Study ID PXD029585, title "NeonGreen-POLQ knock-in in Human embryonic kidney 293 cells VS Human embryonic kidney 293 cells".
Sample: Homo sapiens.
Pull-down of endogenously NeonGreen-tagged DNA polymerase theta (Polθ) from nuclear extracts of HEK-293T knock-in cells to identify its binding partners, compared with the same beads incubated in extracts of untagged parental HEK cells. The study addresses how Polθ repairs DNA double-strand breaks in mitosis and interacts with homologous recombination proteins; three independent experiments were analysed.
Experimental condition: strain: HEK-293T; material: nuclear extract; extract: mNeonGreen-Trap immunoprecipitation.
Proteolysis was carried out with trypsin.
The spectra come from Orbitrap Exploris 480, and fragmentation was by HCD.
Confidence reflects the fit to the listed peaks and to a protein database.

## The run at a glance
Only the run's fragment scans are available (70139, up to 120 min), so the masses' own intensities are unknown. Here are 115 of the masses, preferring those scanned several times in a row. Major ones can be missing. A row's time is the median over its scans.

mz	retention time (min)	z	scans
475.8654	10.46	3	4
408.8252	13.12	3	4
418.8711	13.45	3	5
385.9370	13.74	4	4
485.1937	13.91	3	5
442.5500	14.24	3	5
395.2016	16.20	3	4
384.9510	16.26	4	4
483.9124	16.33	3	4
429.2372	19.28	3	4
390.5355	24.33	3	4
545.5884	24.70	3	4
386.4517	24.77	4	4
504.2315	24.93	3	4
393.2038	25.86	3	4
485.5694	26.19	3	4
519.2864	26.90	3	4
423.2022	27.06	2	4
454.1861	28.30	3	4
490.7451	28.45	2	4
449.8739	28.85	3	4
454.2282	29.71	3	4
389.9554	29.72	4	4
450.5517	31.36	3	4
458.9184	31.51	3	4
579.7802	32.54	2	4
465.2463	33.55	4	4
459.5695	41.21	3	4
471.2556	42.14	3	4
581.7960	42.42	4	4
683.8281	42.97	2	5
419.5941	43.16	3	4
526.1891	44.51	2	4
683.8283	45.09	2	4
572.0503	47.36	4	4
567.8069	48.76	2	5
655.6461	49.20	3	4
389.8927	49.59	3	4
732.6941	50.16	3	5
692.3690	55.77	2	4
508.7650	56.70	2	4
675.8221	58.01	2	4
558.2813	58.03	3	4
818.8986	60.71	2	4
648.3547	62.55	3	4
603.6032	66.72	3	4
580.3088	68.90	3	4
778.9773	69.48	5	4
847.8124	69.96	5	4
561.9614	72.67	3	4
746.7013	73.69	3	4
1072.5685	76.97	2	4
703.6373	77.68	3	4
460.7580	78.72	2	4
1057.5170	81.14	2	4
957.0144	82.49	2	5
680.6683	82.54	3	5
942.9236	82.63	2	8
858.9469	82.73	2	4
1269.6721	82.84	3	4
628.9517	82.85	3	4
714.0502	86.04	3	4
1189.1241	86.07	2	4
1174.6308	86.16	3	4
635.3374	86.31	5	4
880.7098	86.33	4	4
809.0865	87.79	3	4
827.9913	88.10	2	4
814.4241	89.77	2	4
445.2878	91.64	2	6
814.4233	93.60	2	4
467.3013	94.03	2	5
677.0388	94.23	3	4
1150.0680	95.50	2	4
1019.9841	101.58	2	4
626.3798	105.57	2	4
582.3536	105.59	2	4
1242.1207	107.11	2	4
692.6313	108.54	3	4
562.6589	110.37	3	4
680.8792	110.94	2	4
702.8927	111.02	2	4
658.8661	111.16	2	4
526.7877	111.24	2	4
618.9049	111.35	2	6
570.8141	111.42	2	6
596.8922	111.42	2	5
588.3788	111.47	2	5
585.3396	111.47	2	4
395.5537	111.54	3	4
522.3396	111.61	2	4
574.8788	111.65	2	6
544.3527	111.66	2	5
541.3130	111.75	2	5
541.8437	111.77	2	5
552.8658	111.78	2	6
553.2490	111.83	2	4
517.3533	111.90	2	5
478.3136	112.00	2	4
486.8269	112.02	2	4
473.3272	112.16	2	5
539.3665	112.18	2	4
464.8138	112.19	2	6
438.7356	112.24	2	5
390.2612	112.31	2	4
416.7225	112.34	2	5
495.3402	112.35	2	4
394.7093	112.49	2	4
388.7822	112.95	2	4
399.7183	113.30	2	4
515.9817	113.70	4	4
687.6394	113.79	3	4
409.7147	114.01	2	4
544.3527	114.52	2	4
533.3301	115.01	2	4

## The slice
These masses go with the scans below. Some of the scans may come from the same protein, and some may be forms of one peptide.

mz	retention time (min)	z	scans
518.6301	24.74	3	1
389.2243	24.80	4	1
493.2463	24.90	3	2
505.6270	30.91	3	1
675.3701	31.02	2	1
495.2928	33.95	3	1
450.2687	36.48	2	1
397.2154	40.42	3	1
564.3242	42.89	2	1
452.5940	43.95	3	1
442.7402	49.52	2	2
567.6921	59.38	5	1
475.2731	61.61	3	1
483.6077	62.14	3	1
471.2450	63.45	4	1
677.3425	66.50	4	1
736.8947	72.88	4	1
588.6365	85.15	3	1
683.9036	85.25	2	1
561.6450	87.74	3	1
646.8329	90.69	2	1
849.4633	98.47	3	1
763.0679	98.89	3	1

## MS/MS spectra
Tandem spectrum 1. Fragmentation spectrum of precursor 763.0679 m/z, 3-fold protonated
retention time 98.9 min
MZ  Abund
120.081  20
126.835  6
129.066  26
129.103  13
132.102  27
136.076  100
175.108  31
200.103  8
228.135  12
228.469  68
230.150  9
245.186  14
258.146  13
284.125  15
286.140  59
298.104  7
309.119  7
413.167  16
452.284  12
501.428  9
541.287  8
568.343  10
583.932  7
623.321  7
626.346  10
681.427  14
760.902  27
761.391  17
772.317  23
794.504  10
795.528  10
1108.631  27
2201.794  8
Fragment assignments: 136.076 imm. Y, 1108.631 b10+, 132.102 y1+, 760.902 b14++, 413.167 EPDA internal, 284.125 PDA internal, 681.427 b6+, 245.186 y2+, 452.284 PIQI internal, 568.343 b5+, 794.504 b7+, 230.150 b2+
Possible peptides:
- KTPIQILGQEPDAEMVEYLI: strong
Protein: Angiomotin (AMOT, Q4VCS5)

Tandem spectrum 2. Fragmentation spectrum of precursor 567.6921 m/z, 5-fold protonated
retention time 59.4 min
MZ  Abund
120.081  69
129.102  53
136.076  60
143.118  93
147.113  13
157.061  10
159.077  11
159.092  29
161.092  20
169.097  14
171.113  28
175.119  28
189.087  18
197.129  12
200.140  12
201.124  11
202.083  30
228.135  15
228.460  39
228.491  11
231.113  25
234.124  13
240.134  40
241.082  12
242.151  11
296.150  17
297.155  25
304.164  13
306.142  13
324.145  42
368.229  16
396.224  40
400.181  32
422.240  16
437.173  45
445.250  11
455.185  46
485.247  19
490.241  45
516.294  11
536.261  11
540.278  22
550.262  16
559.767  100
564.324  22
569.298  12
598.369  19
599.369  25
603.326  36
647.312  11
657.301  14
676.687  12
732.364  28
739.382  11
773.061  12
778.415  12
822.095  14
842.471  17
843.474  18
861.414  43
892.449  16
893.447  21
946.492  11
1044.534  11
Fragment assignments: 143.118 a2+, 120.081 imm. F, 129.102 y1-H2O+, 240.134 b3-H2O+, 171.113 b2+, 564.324 y4+, 893.447 y7+, 147.113 y1+, 778.415 y6+, 647.312 y11++
Possible peptides:
- GLSNFTSTHLLLKEDEGVDDVNFRK: strong
Protein: Methyl-CpG-binding domain protein 4 (MBD4, O95243)

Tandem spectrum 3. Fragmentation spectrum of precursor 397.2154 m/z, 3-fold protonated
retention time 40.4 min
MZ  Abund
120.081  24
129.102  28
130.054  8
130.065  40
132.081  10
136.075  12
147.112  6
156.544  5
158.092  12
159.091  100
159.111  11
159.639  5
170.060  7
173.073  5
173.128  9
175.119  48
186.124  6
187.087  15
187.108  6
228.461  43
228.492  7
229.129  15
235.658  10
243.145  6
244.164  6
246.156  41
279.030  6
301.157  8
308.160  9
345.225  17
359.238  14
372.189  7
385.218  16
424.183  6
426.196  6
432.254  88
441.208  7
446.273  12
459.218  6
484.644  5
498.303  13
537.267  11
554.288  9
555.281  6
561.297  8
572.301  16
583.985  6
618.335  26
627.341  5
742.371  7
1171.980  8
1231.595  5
Fragment assignments: 159.091 imm. W, 432.254 y4+, 175.119 y1+, 246.156 y2+, 618.335 y5+, 345.225 y3+, 572.301 b5+, 229.129 y2-NH3+, 158.092 y1-NH3+, 159.111 SV-CO internal, 554.288 b5-H2O+, 301.157 y5-NH3++, 441.208 b4-H2O+, 372.189 b3+, 187.108 SV internal, 243.145 b2+, 459.218 b4+, 555.281 b5-NH3+
Possible peptides:
- KNESLWSVAR: very strong
Protein: Glycerol-3-phosphate acyltransferase 1, mitochondrial (GPAM, Q9HCL2)

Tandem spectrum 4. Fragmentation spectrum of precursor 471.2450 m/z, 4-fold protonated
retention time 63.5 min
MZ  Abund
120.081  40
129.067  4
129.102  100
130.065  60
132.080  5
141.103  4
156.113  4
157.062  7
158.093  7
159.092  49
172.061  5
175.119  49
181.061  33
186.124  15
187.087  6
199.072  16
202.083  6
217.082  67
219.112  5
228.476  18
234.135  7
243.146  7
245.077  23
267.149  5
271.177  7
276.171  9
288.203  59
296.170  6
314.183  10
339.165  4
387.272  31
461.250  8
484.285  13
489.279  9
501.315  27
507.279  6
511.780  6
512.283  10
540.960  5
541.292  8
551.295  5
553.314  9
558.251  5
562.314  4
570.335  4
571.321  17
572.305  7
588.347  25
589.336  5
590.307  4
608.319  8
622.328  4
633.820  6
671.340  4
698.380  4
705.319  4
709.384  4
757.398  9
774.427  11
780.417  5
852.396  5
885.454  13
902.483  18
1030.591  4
Fragment assignments: 217.082 a2+, 288.203 y2+, 175.119 y1+, 159.092 imm. W, 120.081 imm. F, 387.272 y3+, 501.315 y4+, 588.347 y5+, 245.077 b2+, 902.483 y8+, 571.321 y5-NH3+, 186.124 GK internal, 484.285 y4-NH3+, 885.454 y8-NH3+, 774.427 y6+, 314.183 GGKA internal, 276.171 FK internal, 757.398 y6-NH3+, 271.177 y2-NH3+, 243.146 GGK internal, 158.093 y1-NH3+, 202.083 SN internal, 507.279 y9-NH3++, 852.396 b8+, 219.112 AF internal, 558.251 b6+, 570.335 y5-H2O+, 705.319 b7+, 698.380 y12++, 129.067 GA internal
Possible peptides:
- DEGGKAFFKGAWSNVLR: very strong
Protein: ADP/ATP translocase 2 (SLC25A5, P05141) (or a close relative)

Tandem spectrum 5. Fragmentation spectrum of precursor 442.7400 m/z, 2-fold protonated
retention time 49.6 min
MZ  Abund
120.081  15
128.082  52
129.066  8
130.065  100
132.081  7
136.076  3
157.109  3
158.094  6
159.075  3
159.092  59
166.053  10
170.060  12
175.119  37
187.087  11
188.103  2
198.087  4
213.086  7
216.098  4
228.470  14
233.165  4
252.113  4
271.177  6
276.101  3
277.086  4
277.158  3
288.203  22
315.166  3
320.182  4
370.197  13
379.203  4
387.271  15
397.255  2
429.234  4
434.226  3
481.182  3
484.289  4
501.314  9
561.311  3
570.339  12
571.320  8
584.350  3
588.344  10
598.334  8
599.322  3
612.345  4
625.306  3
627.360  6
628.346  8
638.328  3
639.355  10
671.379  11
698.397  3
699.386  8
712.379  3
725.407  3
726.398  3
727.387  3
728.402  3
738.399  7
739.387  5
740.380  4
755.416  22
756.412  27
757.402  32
Compared with scan 4, this peptide measures about 997.49 Da lighter. Recurring here: scan 4's y1+, y2+, y3+ and y4+.
Fragment assignments: 159.092 imm. W, 175.119 y1+, 756.412 y6+, 288.203 y2+, 387.271 y3+, 370.197 y6-NH3++, 570.339 y5+, 501.314 y4+, 129.066 b2+, 738.399 y6-H2O+, 271.177 y2-NH3+, 158.094 y1-NH3+, 739.387 y6-NH3+, 484.289 y4-NH3+, 481.182 b5-NH3+, 434.226 precursor-NH3++, 277.158 y5-NH3++, 157.109 y1-H2O+
Possible peptides:
- GAWS(-h2o)NVLR: moderate
Protein: ADP/ATP translocase 2 (SLC25A5, P05141) (or a close relative), if the peptide is right

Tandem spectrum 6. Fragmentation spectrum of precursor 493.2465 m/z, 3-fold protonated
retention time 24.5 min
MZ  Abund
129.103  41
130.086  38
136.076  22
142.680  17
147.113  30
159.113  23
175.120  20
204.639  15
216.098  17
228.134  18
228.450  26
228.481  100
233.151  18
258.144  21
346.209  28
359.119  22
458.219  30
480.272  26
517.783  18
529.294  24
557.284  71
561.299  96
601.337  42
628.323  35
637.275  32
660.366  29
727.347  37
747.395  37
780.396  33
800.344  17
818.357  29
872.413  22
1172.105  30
Fragment assignments: 561.299 y5+, 557.284 b5+, 129.103 y1-H2O+, 130.086 y1-NH3+, 747.395 y7+, 628.323 b6+, 458.219 b4+, 147.113 y1+, 818.357 b8+, 660.366 y6+, 346.209 y3+, 529.294 a5+, 258.144 y2-NH3+, 228.134 GVA internal, 216.098 SQ internal, 800.344 b8-H2O+
Possible peptides:
- M(ox)RPGVACSVSQAQK: very strong
Protein: Large ribosomal subunit protein uL6 (RPL9, P32969)

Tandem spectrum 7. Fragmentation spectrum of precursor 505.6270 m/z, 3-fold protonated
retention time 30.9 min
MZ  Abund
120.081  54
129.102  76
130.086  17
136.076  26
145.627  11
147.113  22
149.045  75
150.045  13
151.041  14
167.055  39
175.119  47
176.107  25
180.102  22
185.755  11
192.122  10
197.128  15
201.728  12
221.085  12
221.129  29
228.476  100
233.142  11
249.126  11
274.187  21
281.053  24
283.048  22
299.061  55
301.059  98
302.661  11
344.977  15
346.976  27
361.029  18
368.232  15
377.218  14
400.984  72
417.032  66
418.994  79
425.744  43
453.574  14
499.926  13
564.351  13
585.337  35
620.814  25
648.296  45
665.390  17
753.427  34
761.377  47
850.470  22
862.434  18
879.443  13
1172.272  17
Fragment assignments: 129.102 y1-H2O+, 425.744 y8++, 585.337 y5+, 753.427 y7+, 176.107 b4-NH3++, 147.113 y1+, 130.086 y1-NH3+, 368.232 b4+, 377.218 y7++, 564.351 b6+, 233.142 b5++
Possible peptides:
- KAPAPVTPPAPVQNK: very strong
Protein: DNA excision repair protein ERCC-6 (ERCC6, Q03468)

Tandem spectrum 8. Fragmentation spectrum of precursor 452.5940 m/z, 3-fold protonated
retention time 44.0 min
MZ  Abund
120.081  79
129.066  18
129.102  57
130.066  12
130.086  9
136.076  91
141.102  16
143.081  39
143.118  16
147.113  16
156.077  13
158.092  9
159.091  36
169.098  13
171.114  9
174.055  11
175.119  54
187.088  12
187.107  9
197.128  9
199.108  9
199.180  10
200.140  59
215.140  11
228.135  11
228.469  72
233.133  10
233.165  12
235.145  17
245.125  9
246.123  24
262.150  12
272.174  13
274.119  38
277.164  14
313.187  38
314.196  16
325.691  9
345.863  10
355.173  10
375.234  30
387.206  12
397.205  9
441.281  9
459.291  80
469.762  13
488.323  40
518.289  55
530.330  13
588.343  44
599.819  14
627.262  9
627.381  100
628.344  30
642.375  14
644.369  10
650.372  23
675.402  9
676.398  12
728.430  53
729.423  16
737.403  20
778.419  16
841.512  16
Fragment assignments: 627.381 y6+, 459.291 y4+, 129.102 y1-H2O+, 728.430 y7+, 143.081 b2+, 313.187 PSK internal, 159.091 imm. W, 628.344 b6+, 841.512 y8+, 314.196 y6++, 147.113 y1+, 530.330 y5+, 441.281 y4-H2O+, 130.086 y1-NH3+
Possible peptides:
- AAVSWLTPAPSKK: very strong
Protein: Interferon-stimulated 20 kDa exonuclease-like 2 (ISG20L2, Q9H9L3)

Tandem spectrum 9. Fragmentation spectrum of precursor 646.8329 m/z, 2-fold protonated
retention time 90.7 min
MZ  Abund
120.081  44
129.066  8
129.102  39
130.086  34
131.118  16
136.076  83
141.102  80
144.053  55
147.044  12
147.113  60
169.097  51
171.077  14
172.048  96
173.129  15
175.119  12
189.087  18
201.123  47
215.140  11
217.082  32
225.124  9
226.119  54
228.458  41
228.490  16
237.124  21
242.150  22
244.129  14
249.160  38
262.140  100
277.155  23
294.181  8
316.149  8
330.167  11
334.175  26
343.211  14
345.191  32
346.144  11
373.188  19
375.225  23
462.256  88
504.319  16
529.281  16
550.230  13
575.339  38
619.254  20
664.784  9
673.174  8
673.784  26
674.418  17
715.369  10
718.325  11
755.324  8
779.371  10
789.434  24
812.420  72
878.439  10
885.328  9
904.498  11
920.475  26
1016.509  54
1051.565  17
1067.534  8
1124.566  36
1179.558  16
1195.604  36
Fragment assignments: 136.076 imm. Y, 812.420 y6+, 1016.509 y8+, 120.081 imm. F, 249.160 a2+, 334.175 b3+, 277.155 b2+, 529.281 y4+, 343.211 y3+, 175.119 y1+, 715.369 y5+
Possible peptides:
- IYGFPWWPAR: very strong
Protein: PWWP domain-containing protein 2A (PWWP2A, Q96N64)

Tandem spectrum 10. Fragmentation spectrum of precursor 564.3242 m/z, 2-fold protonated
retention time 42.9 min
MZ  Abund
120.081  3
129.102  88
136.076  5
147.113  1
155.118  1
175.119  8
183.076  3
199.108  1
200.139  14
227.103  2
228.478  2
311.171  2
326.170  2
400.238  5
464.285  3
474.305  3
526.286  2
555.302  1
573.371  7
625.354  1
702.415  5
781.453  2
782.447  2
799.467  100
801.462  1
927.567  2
Fragment assignments: 799.467 y7+, 200.139 AK internal, 175.119 y1+, 573.371 y5+, 702.415 y6+, 400.238 y7++, 464.285 y8++, 183.076 b2-H2O+, 474.305 y4+, 227.103 PE internal, 782.447 y7-NH3+, 311.171 b3-H2O+, 927.567 y8+, 781.453 y7-H2O+, 526.286 PEVSL internal, 326.170 PEV internal, 199.108 PE-CO internal, 625.354 PEVSLV internal
Possible peptides:
- (ac)-SAKPEVSLVR: very strong
Protein: Mitochondrial 2-oxodicarboxylate carrier (SLC25A21, Q9BQT8)

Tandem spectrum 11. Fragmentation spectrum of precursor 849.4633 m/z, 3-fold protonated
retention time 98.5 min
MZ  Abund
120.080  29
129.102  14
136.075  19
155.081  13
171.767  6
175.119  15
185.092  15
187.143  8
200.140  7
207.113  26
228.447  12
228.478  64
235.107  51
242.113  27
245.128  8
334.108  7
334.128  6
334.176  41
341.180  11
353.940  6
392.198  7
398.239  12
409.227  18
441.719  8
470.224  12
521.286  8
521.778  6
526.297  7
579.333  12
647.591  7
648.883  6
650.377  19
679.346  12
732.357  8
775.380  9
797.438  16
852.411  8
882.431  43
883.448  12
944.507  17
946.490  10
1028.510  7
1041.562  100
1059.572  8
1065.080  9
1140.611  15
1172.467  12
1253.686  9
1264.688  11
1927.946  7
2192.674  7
Fragment assignments: none made
Possible peptides: unassigned

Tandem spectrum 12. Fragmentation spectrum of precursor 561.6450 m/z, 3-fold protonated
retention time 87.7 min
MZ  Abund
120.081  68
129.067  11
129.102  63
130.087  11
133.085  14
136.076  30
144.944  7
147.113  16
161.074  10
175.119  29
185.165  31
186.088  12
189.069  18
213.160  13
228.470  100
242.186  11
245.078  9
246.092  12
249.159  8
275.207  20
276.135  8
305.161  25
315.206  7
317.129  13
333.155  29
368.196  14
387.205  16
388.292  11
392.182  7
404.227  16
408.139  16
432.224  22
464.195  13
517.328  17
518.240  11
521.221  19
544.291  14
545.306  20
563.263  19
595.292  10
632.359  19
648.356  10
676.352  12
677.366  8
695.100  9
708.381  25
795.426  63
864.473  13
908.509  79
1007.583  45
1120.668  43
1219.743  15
Fragment assignments: 908.509 y7+, 120.081 imm. F, 795.426 y6+, 129.102 y1-H2O+, 1007.583 y8+, 1120.668 y9+, 185.165 VL-CO internal, 136.076 imm. Y, 333.155 GGAF internal, 275.207 y2+, 632.359 y5+, 521.221 LYDE internal, 563.263 b6+, 189.069 b2+, 517.328 y4+, 408.139 YDE internal, 147.113 y1+, 1219.743 y10+, 213.160 VL internal, 317.129 b4+, 464.195 b5+, 186.088 GGA internal, 246.092 b3+, 676.352 b7+, 242.186 IK internal, 129.067 GA internal, 388.292 y3+, 130.087 y1-NH3+, 648.356 a7+, 161.074 a2+, 245.078 DE internal, 276.135 GAF internal, 392.182 LYD internal
Possible peptides:
- MGGAFVLVLYDEIKK: weak
- MGGAFVLVLYDELKK: weak
I/L variants: identical fragment masses.
Protein: ADP/ATP translocase 2 (SLC25A5, P05141) (or a close relative)

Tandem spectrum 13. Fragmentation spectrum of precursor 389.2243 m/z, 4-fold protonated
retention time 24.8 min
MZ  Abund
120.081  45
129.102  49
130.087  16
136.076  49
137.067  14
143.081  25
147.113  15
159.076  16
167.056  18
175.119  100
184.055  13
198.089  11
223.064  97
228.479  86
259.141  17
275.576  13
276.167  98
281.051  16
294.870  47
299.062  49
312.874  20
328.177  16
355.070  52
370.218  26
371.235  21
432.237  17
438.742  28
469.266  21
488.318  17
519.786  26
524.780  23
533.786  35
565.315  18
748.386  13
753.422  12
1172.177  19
Fragment assignments: 175.119 y1+, 276.167 y2+, 533.786 b11++, 370.218 b4+, 143.081 b2+, 524.780 b11-H2O++, 469.266 b10++, 371.235 y3-H2O+, 259.141 y2-NH3+, 488.318 y4+
Possible peptides:
- AAARPKPSASEVLTR: strong
Protein: Uncharacterized protein C15orf61 (C15orf61, A6NNL5)

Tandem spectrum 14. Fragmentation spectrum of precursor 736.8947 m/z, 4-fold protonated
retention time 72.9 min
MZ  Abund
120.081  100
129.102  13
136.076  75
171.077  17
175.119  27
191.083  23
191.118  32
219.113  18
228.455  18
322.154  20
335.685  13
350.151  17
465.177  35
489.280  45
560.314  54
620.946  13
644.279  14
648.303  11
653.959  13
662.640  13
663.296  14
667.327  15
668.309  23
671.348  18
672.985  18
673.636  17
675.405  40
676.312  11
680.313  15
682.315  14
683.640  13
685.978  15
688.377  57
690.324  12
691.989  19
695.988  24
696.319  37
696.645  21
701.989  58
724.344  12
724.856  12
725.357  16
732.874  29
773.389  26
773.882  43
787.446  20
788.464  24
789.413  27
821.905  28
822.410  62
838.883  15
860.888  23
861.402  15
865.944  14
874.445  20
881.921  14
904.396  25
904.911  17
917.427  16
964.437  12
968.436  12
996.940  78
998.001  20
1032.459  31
Fragment assignments: 136.076 imm. Y, 675.405 y7+, 732.874 b12++, 789.413 b13++, 874.445 b15-H2O++, 129.102 y1-H2O+, 724.344 b12-NH3++
Possible peptides:
- YNQHINRLPEAQLSTVEYISVAALSK: weak
Protein: Solute carrier family 25 member 32 (SLC25A32, Q9H2D1), if the peptide is right

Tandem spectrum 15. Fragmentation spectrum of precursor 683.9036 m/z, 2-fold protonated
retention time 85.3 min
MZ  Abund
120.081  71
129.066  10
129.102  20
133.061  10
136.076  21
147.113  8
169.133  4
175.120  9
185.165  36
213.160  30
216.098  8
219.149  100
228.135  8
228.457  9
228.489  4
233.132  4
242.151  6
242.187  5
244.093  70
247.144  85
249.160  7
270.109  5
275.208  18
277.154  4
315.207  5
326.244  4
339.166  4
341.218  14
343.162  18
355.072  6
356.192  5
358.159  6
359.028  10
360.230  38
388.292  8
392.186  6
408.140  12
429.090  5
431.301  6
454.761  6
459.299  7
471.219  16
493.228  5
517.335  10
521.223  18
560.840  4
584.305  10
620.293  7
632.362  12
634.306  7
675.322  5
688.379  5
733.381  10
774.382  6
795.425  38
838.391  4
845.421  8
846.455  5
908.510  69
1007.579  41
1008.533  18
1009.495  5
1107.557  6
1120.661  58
Fragment assignments: 219.149 a2+, 247.144 b2+, 120.081 imm. F, 908.510 y7+, 1120.661 y9+, 1007.579 y8+, 360.230 b3+, 795.425 y6+, 185.165 VL-CO internal, 213.160 VL internal, 136.076 imm. Y, 129.102 y1-H2O+, 275.208 y2+, 521.223 LYDE internal, 632.362 y5+, 408.140 YDE internal, 517.335 y4+, 147.113 y1+, 388.292 y3+, 249.160 LY-CO internal, 459.299 b4+, 358.159 DEI internal, 454.761 y7++, 431.301 a4+, 242.187 IK internal, 560.840 y9++, 326.244 LVL internal, 277.154 LY internal
Possible peptides:
- FVLVLYDEIKK: weak
- FVLVLYDELKK: weak
I/L variants: identical fragment masses.
Protein: ADP/ATP translocase 2 (SLC25A5, P05141) (or a close relative)

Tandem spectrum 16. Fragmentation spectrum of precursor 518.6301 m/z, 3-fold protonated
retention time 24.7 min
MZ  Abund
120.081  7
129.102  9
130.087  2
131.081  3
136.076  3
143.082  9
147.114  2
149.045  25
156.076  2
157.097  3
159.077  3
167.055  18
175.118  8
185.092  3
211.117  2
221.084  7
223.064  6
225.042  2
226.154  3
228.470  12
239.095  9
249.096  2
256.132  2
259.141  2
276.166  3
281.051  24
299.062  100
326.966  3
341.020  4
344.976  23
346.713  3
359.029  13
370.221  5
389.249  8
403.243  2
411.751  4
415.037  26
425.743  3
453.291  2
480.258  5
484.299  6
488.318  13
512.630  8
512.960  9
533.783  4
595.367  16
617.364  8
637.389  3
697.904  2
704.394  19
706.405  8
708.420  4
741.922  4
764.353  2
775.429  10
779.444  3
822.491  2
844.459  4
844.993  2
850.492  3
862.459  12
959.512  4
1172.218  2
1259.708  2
Same neutral mass as scan 13, in a different charge state and at about the same time. Recurring here: scan 13's b2+, b4+, b11++, y1+, y2+ and y4+.
Fragment assignments: 704.394 y6+, 595.367 b6+, 488.318 y4+, 862.459 y8+, 775.429 y7+, 512.960 precursor-NH3+++, 143.082 b2+, 617.364 y5+, 512.630 precursor-H2O+++, 175.118 y1+, 706.405 y13++, 389.249 y3+, 370.221 b4+, 480.258 y9++, 844.459 y8-H2O+, 741.922 y14++, 533.783 b11++, 959.512 y9+, 850.492 b9+, 276.166 y2+, 779.444 b8+, 346.713 b7++, 425.743 b9++, 453.291 ARPK internal, 822.491 a9+, 259.141 y2-NH3+
Possible peptides:
- AAARPKPSASEVLTR: very strong
Protein: Uncharacterized protein C15orf61 (C15orf61, A6NNL5)

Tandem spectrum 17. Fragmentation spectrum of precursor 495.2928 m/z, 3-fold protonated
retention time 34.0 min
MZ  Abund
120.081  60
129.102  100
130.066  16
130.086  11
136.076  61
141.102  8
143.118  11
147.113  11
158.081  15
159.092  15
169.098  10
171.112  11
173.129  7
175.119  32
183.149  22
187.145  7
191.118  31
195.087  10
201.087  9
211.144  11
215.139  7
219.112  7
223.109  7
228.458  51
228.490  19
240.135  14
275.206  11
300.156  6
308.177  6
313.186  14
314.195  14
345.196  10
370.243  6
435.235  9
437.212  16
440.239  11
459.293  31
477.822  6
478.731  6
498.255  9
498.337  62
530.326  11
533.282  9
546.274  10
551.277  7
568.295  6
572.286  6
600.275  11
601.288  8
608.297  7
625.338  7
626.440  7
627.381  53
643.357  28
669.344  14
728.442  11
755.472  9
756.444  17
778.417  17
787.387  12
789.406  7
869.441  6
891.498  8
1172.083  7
Compared with scan 8, the neutral mass is about 128.10 Da heavier. Recurring here: that scan's y1+, y4+, y5+, y6+, y6++ and y7+. Shifted by that mass: that scan's b6+ to 756.444 (b7+ here).
Fragment assignments: 129.102 y1-H2O+, 627.381 y6+, 459.293 y4+, 643.357 b6+, 756.444 b7+, 159.092 imm. W, 313.186 PSK internal, 314.195 y6++, 728.442 y7+, 130.086 y1-NH3+, 530.326 y5+, 147.113 y1+, 275.206 y2+, 625.338 b6-H2O+, 370.243 b4+
Possible peptides:
- KAAVSWLTPAPSKK: very strong
Protein: Interferon-stimulated 20 kDa exonuclease-like 2 (ISG20L2, Q9H9L3)
Apparently also in the isolation window: HGIEYQEKPLLR [z=3] - 175.119 y1+, 195.087 b2+, 437.212 b4+, 498.337 y4+, 600.275 b5+, 626.440 y5+

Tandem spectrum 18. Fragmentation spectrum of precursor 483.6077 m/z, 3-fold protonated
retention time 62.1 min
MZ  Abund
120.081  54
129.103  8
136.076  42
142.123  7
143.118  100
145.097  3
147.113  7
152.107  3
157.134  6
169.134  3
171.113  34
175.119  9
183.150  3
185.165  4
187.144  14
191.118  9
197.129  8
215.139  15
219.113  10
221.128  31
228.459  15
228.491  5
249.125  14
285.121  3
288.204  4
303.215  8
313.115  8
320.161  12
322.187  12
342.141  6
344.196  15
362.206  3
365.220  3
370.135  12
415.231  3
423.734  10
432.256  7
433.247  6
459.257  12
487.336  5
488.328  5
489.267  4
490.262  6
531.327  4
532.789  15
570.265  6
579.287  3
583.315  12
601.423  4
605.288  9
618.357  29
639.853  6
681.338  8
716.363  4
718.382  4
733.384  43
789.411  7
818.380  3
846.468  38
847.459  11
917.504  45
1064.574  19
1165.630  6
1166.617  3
Fragment assignments: 143.118 a2+, 120.081 imm. F, 917.504 y8+, 733.384 y6+, 846.468 y7+, 171.113 b2+, 221.128 TF-CO internal, 618.357 y5+, 1064.574 y9+, 215.139 LT internal, 344.196 LTF-H2O internal, 532.789 y9++, 187.144 LT-CO internal, 249.125 TF internal, 320.161 TFA internal, 459.257 y8++, 583.315 y10++, 423.734 y7++, 219.113 FA internal, 191.118 FA-CO internal, 129.103 y1-H2O+, 197.129 LT-H2O internal, 303.215 y2+, 432.256 y3+, 147.113 y1+, 1165.630 y10+, 433.247 LTFA internal, 639.853 y11++, 531.327 y4+, 716.363 y6-NH3+, 415.231 y3-NH3+, 362.206 LTF internal
Possible peptides:
- AVLTFALDSVERK: very strong
Protein: Exosome complex component RRP46 (EXOSC5, Q9NQT4)

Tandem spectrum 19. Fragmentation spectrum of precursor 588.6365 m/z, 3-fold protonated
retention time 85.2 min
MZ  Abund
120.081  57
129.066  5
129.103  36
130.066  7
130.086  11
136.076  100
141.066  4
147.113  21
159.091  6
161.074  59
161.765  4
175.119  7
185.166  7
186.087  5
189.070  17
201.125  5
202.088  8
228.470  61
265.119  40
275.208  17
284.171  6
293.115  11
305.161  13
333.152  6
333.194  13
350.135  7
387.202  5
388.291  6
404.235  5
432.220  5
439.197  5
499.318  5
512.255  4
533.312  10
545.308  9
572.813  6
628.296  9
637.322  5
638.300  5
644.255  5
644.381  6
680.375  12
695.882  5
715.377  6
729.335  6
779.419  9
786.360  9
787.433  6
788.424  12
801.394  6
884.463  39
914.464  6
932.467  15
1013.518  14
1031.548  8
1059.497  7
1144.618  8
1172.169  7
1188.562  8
Fragment assignments: 136.076 imm. Y, 161.074 a2+, 120.081 imm. F, 129.103 y1-H2O+, 147.113 y1+, 189.070 b2+, 275.208 y2+, 932.467 y7+, 1013.518 y8-H2O+, 788.424 y14++, 130.086 y1-NH3+, 779.419 y14-H2O++, 1144.618 y9+, 1031.548 y8+, 914.464 y7-H2O+, 388.291 y3+, 572.813 y9++, 499.318 y4-H2O+, 695.882 y11++, 129.066 GA internal, 186.087 GGA internal
Possible peptides:
- GMGGAFVLVLYDEIKK + an aluminium ion in place of three protons (+23.958 Da) (site open): weak
- GMGGAFVLVLYDELKK and an aluminium ion in place of three protons (+23.958 Da), position not fixed by the fragments: weak
I/L variants: identical fragment masses.
Protein: ADP/ATP translocase 2 (SLC25A5, P05141) (or a close relative)

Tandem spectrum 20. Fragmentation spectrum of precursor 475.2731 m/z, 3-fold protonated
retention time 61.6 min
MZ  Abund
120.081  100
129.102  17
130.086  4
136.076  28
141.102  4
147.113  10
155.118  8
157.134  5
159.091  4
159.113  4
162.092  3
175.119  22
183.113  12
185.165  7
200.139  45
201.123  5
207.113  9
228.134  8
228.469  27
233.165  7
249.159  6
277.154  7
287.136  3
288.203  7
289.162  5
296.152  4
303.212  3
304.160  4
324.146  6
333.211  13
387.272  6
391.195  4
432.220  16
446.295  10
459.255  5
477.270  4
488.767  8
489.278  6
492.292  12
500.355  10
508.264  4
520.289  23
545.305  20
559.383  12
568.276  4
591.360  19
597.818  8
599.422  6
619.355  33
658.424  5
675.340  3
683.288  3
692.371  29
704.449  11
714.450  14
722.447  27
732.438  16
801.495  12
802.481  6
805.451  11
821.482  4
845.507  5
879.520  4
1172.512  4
Fragment assignments: 120.081 imm. F, 619.355 b5+, 692.371 y5+, 136.076 imm. Y, 520.289 b4+, 175.119 y1+, 545.305 y4+, 591.360 a5+, 432.220 y3+, 732.438 b6+, 492.292 a4+, 183.113 LS-H2O internal, 805.451 y6+, 704.449 a6+, 201.123 LS internal, 879.520 b7+, 304.160 y2+, 287.136 y2-NH3+, 675.340 y5-NH3+
Possible peptides:
- RLSYVLFIQER: very strong
Protein: Glycerol-3-phosphate acyltransferase 1, mitochondrial (GPAM, Q9HCL2)
Apparently also in the isolation window: NLYIISVK [z=2] - 147.113 y1+, 228.134 b2+, 333.211 y3+, 391.195 b3+, 446.295 y4+, 559.383 y5+, 722.447 y6+

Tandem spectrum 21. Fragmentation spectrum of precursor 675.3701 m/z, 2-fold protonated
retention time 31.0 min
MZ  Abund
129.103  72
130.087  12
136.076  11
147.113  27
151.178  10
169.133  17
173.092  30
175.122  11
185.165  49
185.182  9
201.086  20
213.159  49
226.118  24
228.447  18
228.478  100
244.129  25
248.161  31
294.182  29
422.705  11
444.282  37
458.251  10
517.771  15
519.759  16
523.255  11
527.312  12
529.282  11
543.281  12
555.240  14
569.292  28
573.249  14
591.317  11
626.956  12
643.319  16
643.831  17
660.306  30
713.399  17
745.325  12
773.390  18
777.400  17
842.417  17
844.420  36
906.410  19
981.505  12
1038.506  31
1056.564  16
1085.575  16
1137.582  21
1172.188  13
Fragment assignments: 129.103 y1-H2O+, 213.159 b2+, 185.165 a2+, 844.420 y7+, 1038.506 y9+, 660.306 y5+, 294.182 y2+, 569.292 y10++, 147.113 y1+, 1137.582 y10+, 773.390 y6+, 519.759 y9++, 1056.564 b10+, 130.087 y1-NH3+, 981.505 y8+, 523.255 y4+
Possible peptides:
- IVVGHAIHNDFK: very strong
Protein: Interferon-stimulated 20 kDa exonuclease-like 2 (ISG20L2, Q9H9L3)

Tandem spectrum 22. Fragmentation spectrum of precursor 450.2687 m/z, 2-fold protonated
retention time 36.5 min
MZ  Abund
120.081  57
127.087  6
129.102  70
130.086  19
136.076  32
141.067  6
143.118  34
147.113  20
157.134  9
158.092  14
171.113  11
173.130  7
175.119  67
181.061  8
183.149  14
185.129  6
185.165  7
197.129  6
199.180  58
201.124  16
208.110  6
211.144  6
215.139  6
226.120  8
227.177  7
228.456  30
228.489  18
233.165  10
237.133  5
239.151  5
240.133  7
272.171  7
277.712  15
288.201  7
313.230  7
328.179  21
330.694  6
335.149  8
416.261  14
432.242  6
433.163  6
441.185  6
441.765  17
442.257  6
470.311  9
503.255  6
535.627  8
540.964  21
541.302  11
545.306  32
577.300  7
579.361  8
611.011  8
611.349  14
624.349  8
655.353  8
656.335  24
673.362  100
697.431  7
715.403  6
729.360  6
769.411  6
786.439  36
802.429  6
Fragment assignments: 673.362 y5+, 175.119 y1+, 199.180 a2+, 786.439 y6+, 545.306 y4+, 656.335 y5-NH3+, 328.179 y5-H2O++, 158.092 y1-NH3+, 416.261 y3+, 655.353 y5-H2O+, 227.177 b2+, 288.201 y2+, 769.411 y6-NH3+
Possible peptides:
- LLQEQLR: moderate
- LIQEQLR: very weak
I/L variants: identical fragment masses.
Protein: Angiomotin (AMOT, Q4VCS5) (or a close relative)

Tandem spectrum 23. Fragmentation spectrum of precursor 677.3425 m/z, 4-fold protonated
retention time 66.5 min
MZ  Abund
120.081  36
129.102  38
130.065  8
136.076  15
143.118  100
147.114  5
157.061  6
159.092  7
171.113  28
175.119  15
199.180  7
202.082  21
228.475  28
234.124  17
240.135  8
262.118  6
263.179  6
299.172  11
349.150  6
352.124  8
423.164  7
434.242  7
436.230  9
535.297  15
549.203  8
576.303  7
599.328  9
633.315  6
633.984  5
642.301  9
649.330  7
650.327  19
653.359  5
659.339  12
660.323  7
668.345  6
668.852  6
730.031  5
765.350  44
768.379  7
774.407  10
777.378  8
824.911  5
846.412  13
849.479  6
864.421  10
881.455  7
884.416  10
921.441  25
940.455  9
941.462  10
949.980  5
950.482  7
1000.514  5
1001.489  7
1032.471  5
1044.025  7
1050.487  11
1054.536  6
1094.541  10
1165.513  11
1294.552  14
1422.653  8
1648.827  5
Compared with scan 2, the neutral mass is about 128.08 Da lighter. Shared peaks include scan 2's b2+. Moved by the same mass: scan 2's y4+ to 436.230 (y3+ here), y6+ to 650.327 (y5+ here), y7+ to 765.350 (y6+ here).
Fragment assignments: 143.118 a2+, 765.350 y6+, 120.081 imm. F, 171.113 b2+, 921.441 y8+, 202.082 SN internal, 650.327 y5+, 234.124 NF-CO internal, 535.297 y4+, 175.119 y1+, 1294.552 y11+, 846.412 y7-H2O+, 1165.513 y10+, 1050.487 y9+, 941.462 y16-NH3++, 864.421 y7+, 1094.541 y19++, 436.230 y3+, 240.135 b3-H2O+, 1422.653 y12+, 768.379 y13++, 1044.025 y18++, 950.482 y16++ isotope, 881.455 y15++, 262.118 NF internal, 349.150 SNF internal, 949.980 y16++, 730.031 y19+++, 1000.514 y17++, 1648.827 y14+, 824.911 y14++, 1032.471 y9-H2O+
Possible peptides:
- GLSNFTSTHLLLKEDEGVDDVNFR: very strong
Protein: Methyl-CpG-binding domain protein 4 (MBD4, O95243)

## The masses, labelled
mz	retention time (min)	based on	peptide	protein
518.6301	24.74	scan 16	AAARPKPSASEVLTR	C15orf61
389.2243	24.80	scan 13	AAARPKPSASEVLTR	C15orf61
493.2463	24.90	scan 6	M(ox)RPGVACSVSQAQK	RPL9
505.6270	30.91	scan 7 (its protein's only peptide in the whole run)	KAPAPVTPPAPVQNK	ERCC6 (rests on one peptide)
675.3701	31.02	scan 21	IVVGHAIHNDFK	ISG20L2
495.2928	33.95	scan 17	KAAVSWLTPAPSKK	ISG20L2
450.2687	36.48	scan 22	LLQEQLR (I or L uncertain)	AMOT (or a close relative)
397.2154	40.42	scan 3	KNESLWSVAR	GPAM
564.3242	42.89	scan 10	(ac)-SAKPEVSLVR	SLC25A21
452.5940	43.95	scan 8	AAVSWLTPAPSKK	ISG20L2
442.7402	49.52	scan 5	GAWS(-h2o)NVLR (uncertain)	SLC25A5 (or a close relative), if the peptide is right
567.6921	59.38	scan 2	GLSNFTSTHLLLKEDEGVDDVNFRK	MBD4
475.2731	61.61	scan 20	RLSYVLFIQER	GPAM
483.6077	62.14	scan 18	AVLTFALDSVERK	EXOSC5
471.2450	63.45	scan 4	DEGGKAFFKGAWSNVLR	SLC25A5 (or a close relative)
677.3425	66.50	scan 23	GLSNFTSTHLLLKEDEGVDDVNFR	MBD4
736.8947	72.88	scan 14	YNQHINRLPEAQLSTVEYISVAALSK (uncertain)	SLC25A32, if the peptide is right
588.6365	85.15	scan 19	GMGGAFVLVLYDEIKK with an aluminium ion in place of three protons (+23.958 Da) (unlocalised) (I or L uncertain)	SLC25A5 (or a close relative)
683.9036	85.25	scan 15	FVLVLYDEIKK (I or L uncertain)	SLC25A5 (or a close relative)
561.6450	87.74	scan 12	MGGAFVLVLYDEIKK (I or L uncertain)	SLC25A5 (or a close relative)
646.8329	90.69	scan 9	IYGFPWWPAR	PWWP2A
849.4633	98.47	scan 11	not assigned	-
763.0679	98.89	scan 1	KTPIQILGQEPDAEMVEYLI	AMOT

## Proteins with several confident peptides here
- Scans 1 and 22: 2 peptides of Angiomotin (AMOT, Q4VCS5). These scans cover residues 18-24 and 1065-1084 of its 1084 residues. 1 of the peptides could also come from a close relative.
- Scans 2 and 23: 2 peptides of Methyl-CpG-binding domain protein 4 (MBD4, O95243). These scans cover residues 203-227 of its 580 residues.
- Scans 3 and 20: 2 peptides of Glycerol-3-phosphate acyltransferase 1, mitochondrial (GPAM, Q9HCL2). These scans cover residues 108-118 and 374-383 of its 828 residues.
- Scans 4, 12, 15 and 19: 4 peptides of ADP/ATP translocase 2 (SLC25A5, P05141). These scans cover residues 264-296 of its 298 residues. Each could also come from a close relative. Scan 5 may belong here too.
- Scans 8, 17 and 21: 3 peptides of Interferon-stimulated 20 kDa exonuclease-like 2 (ISG20L2, Q9H9L3). These scans cover residues 95-108 and 258-269 of its 353 residues.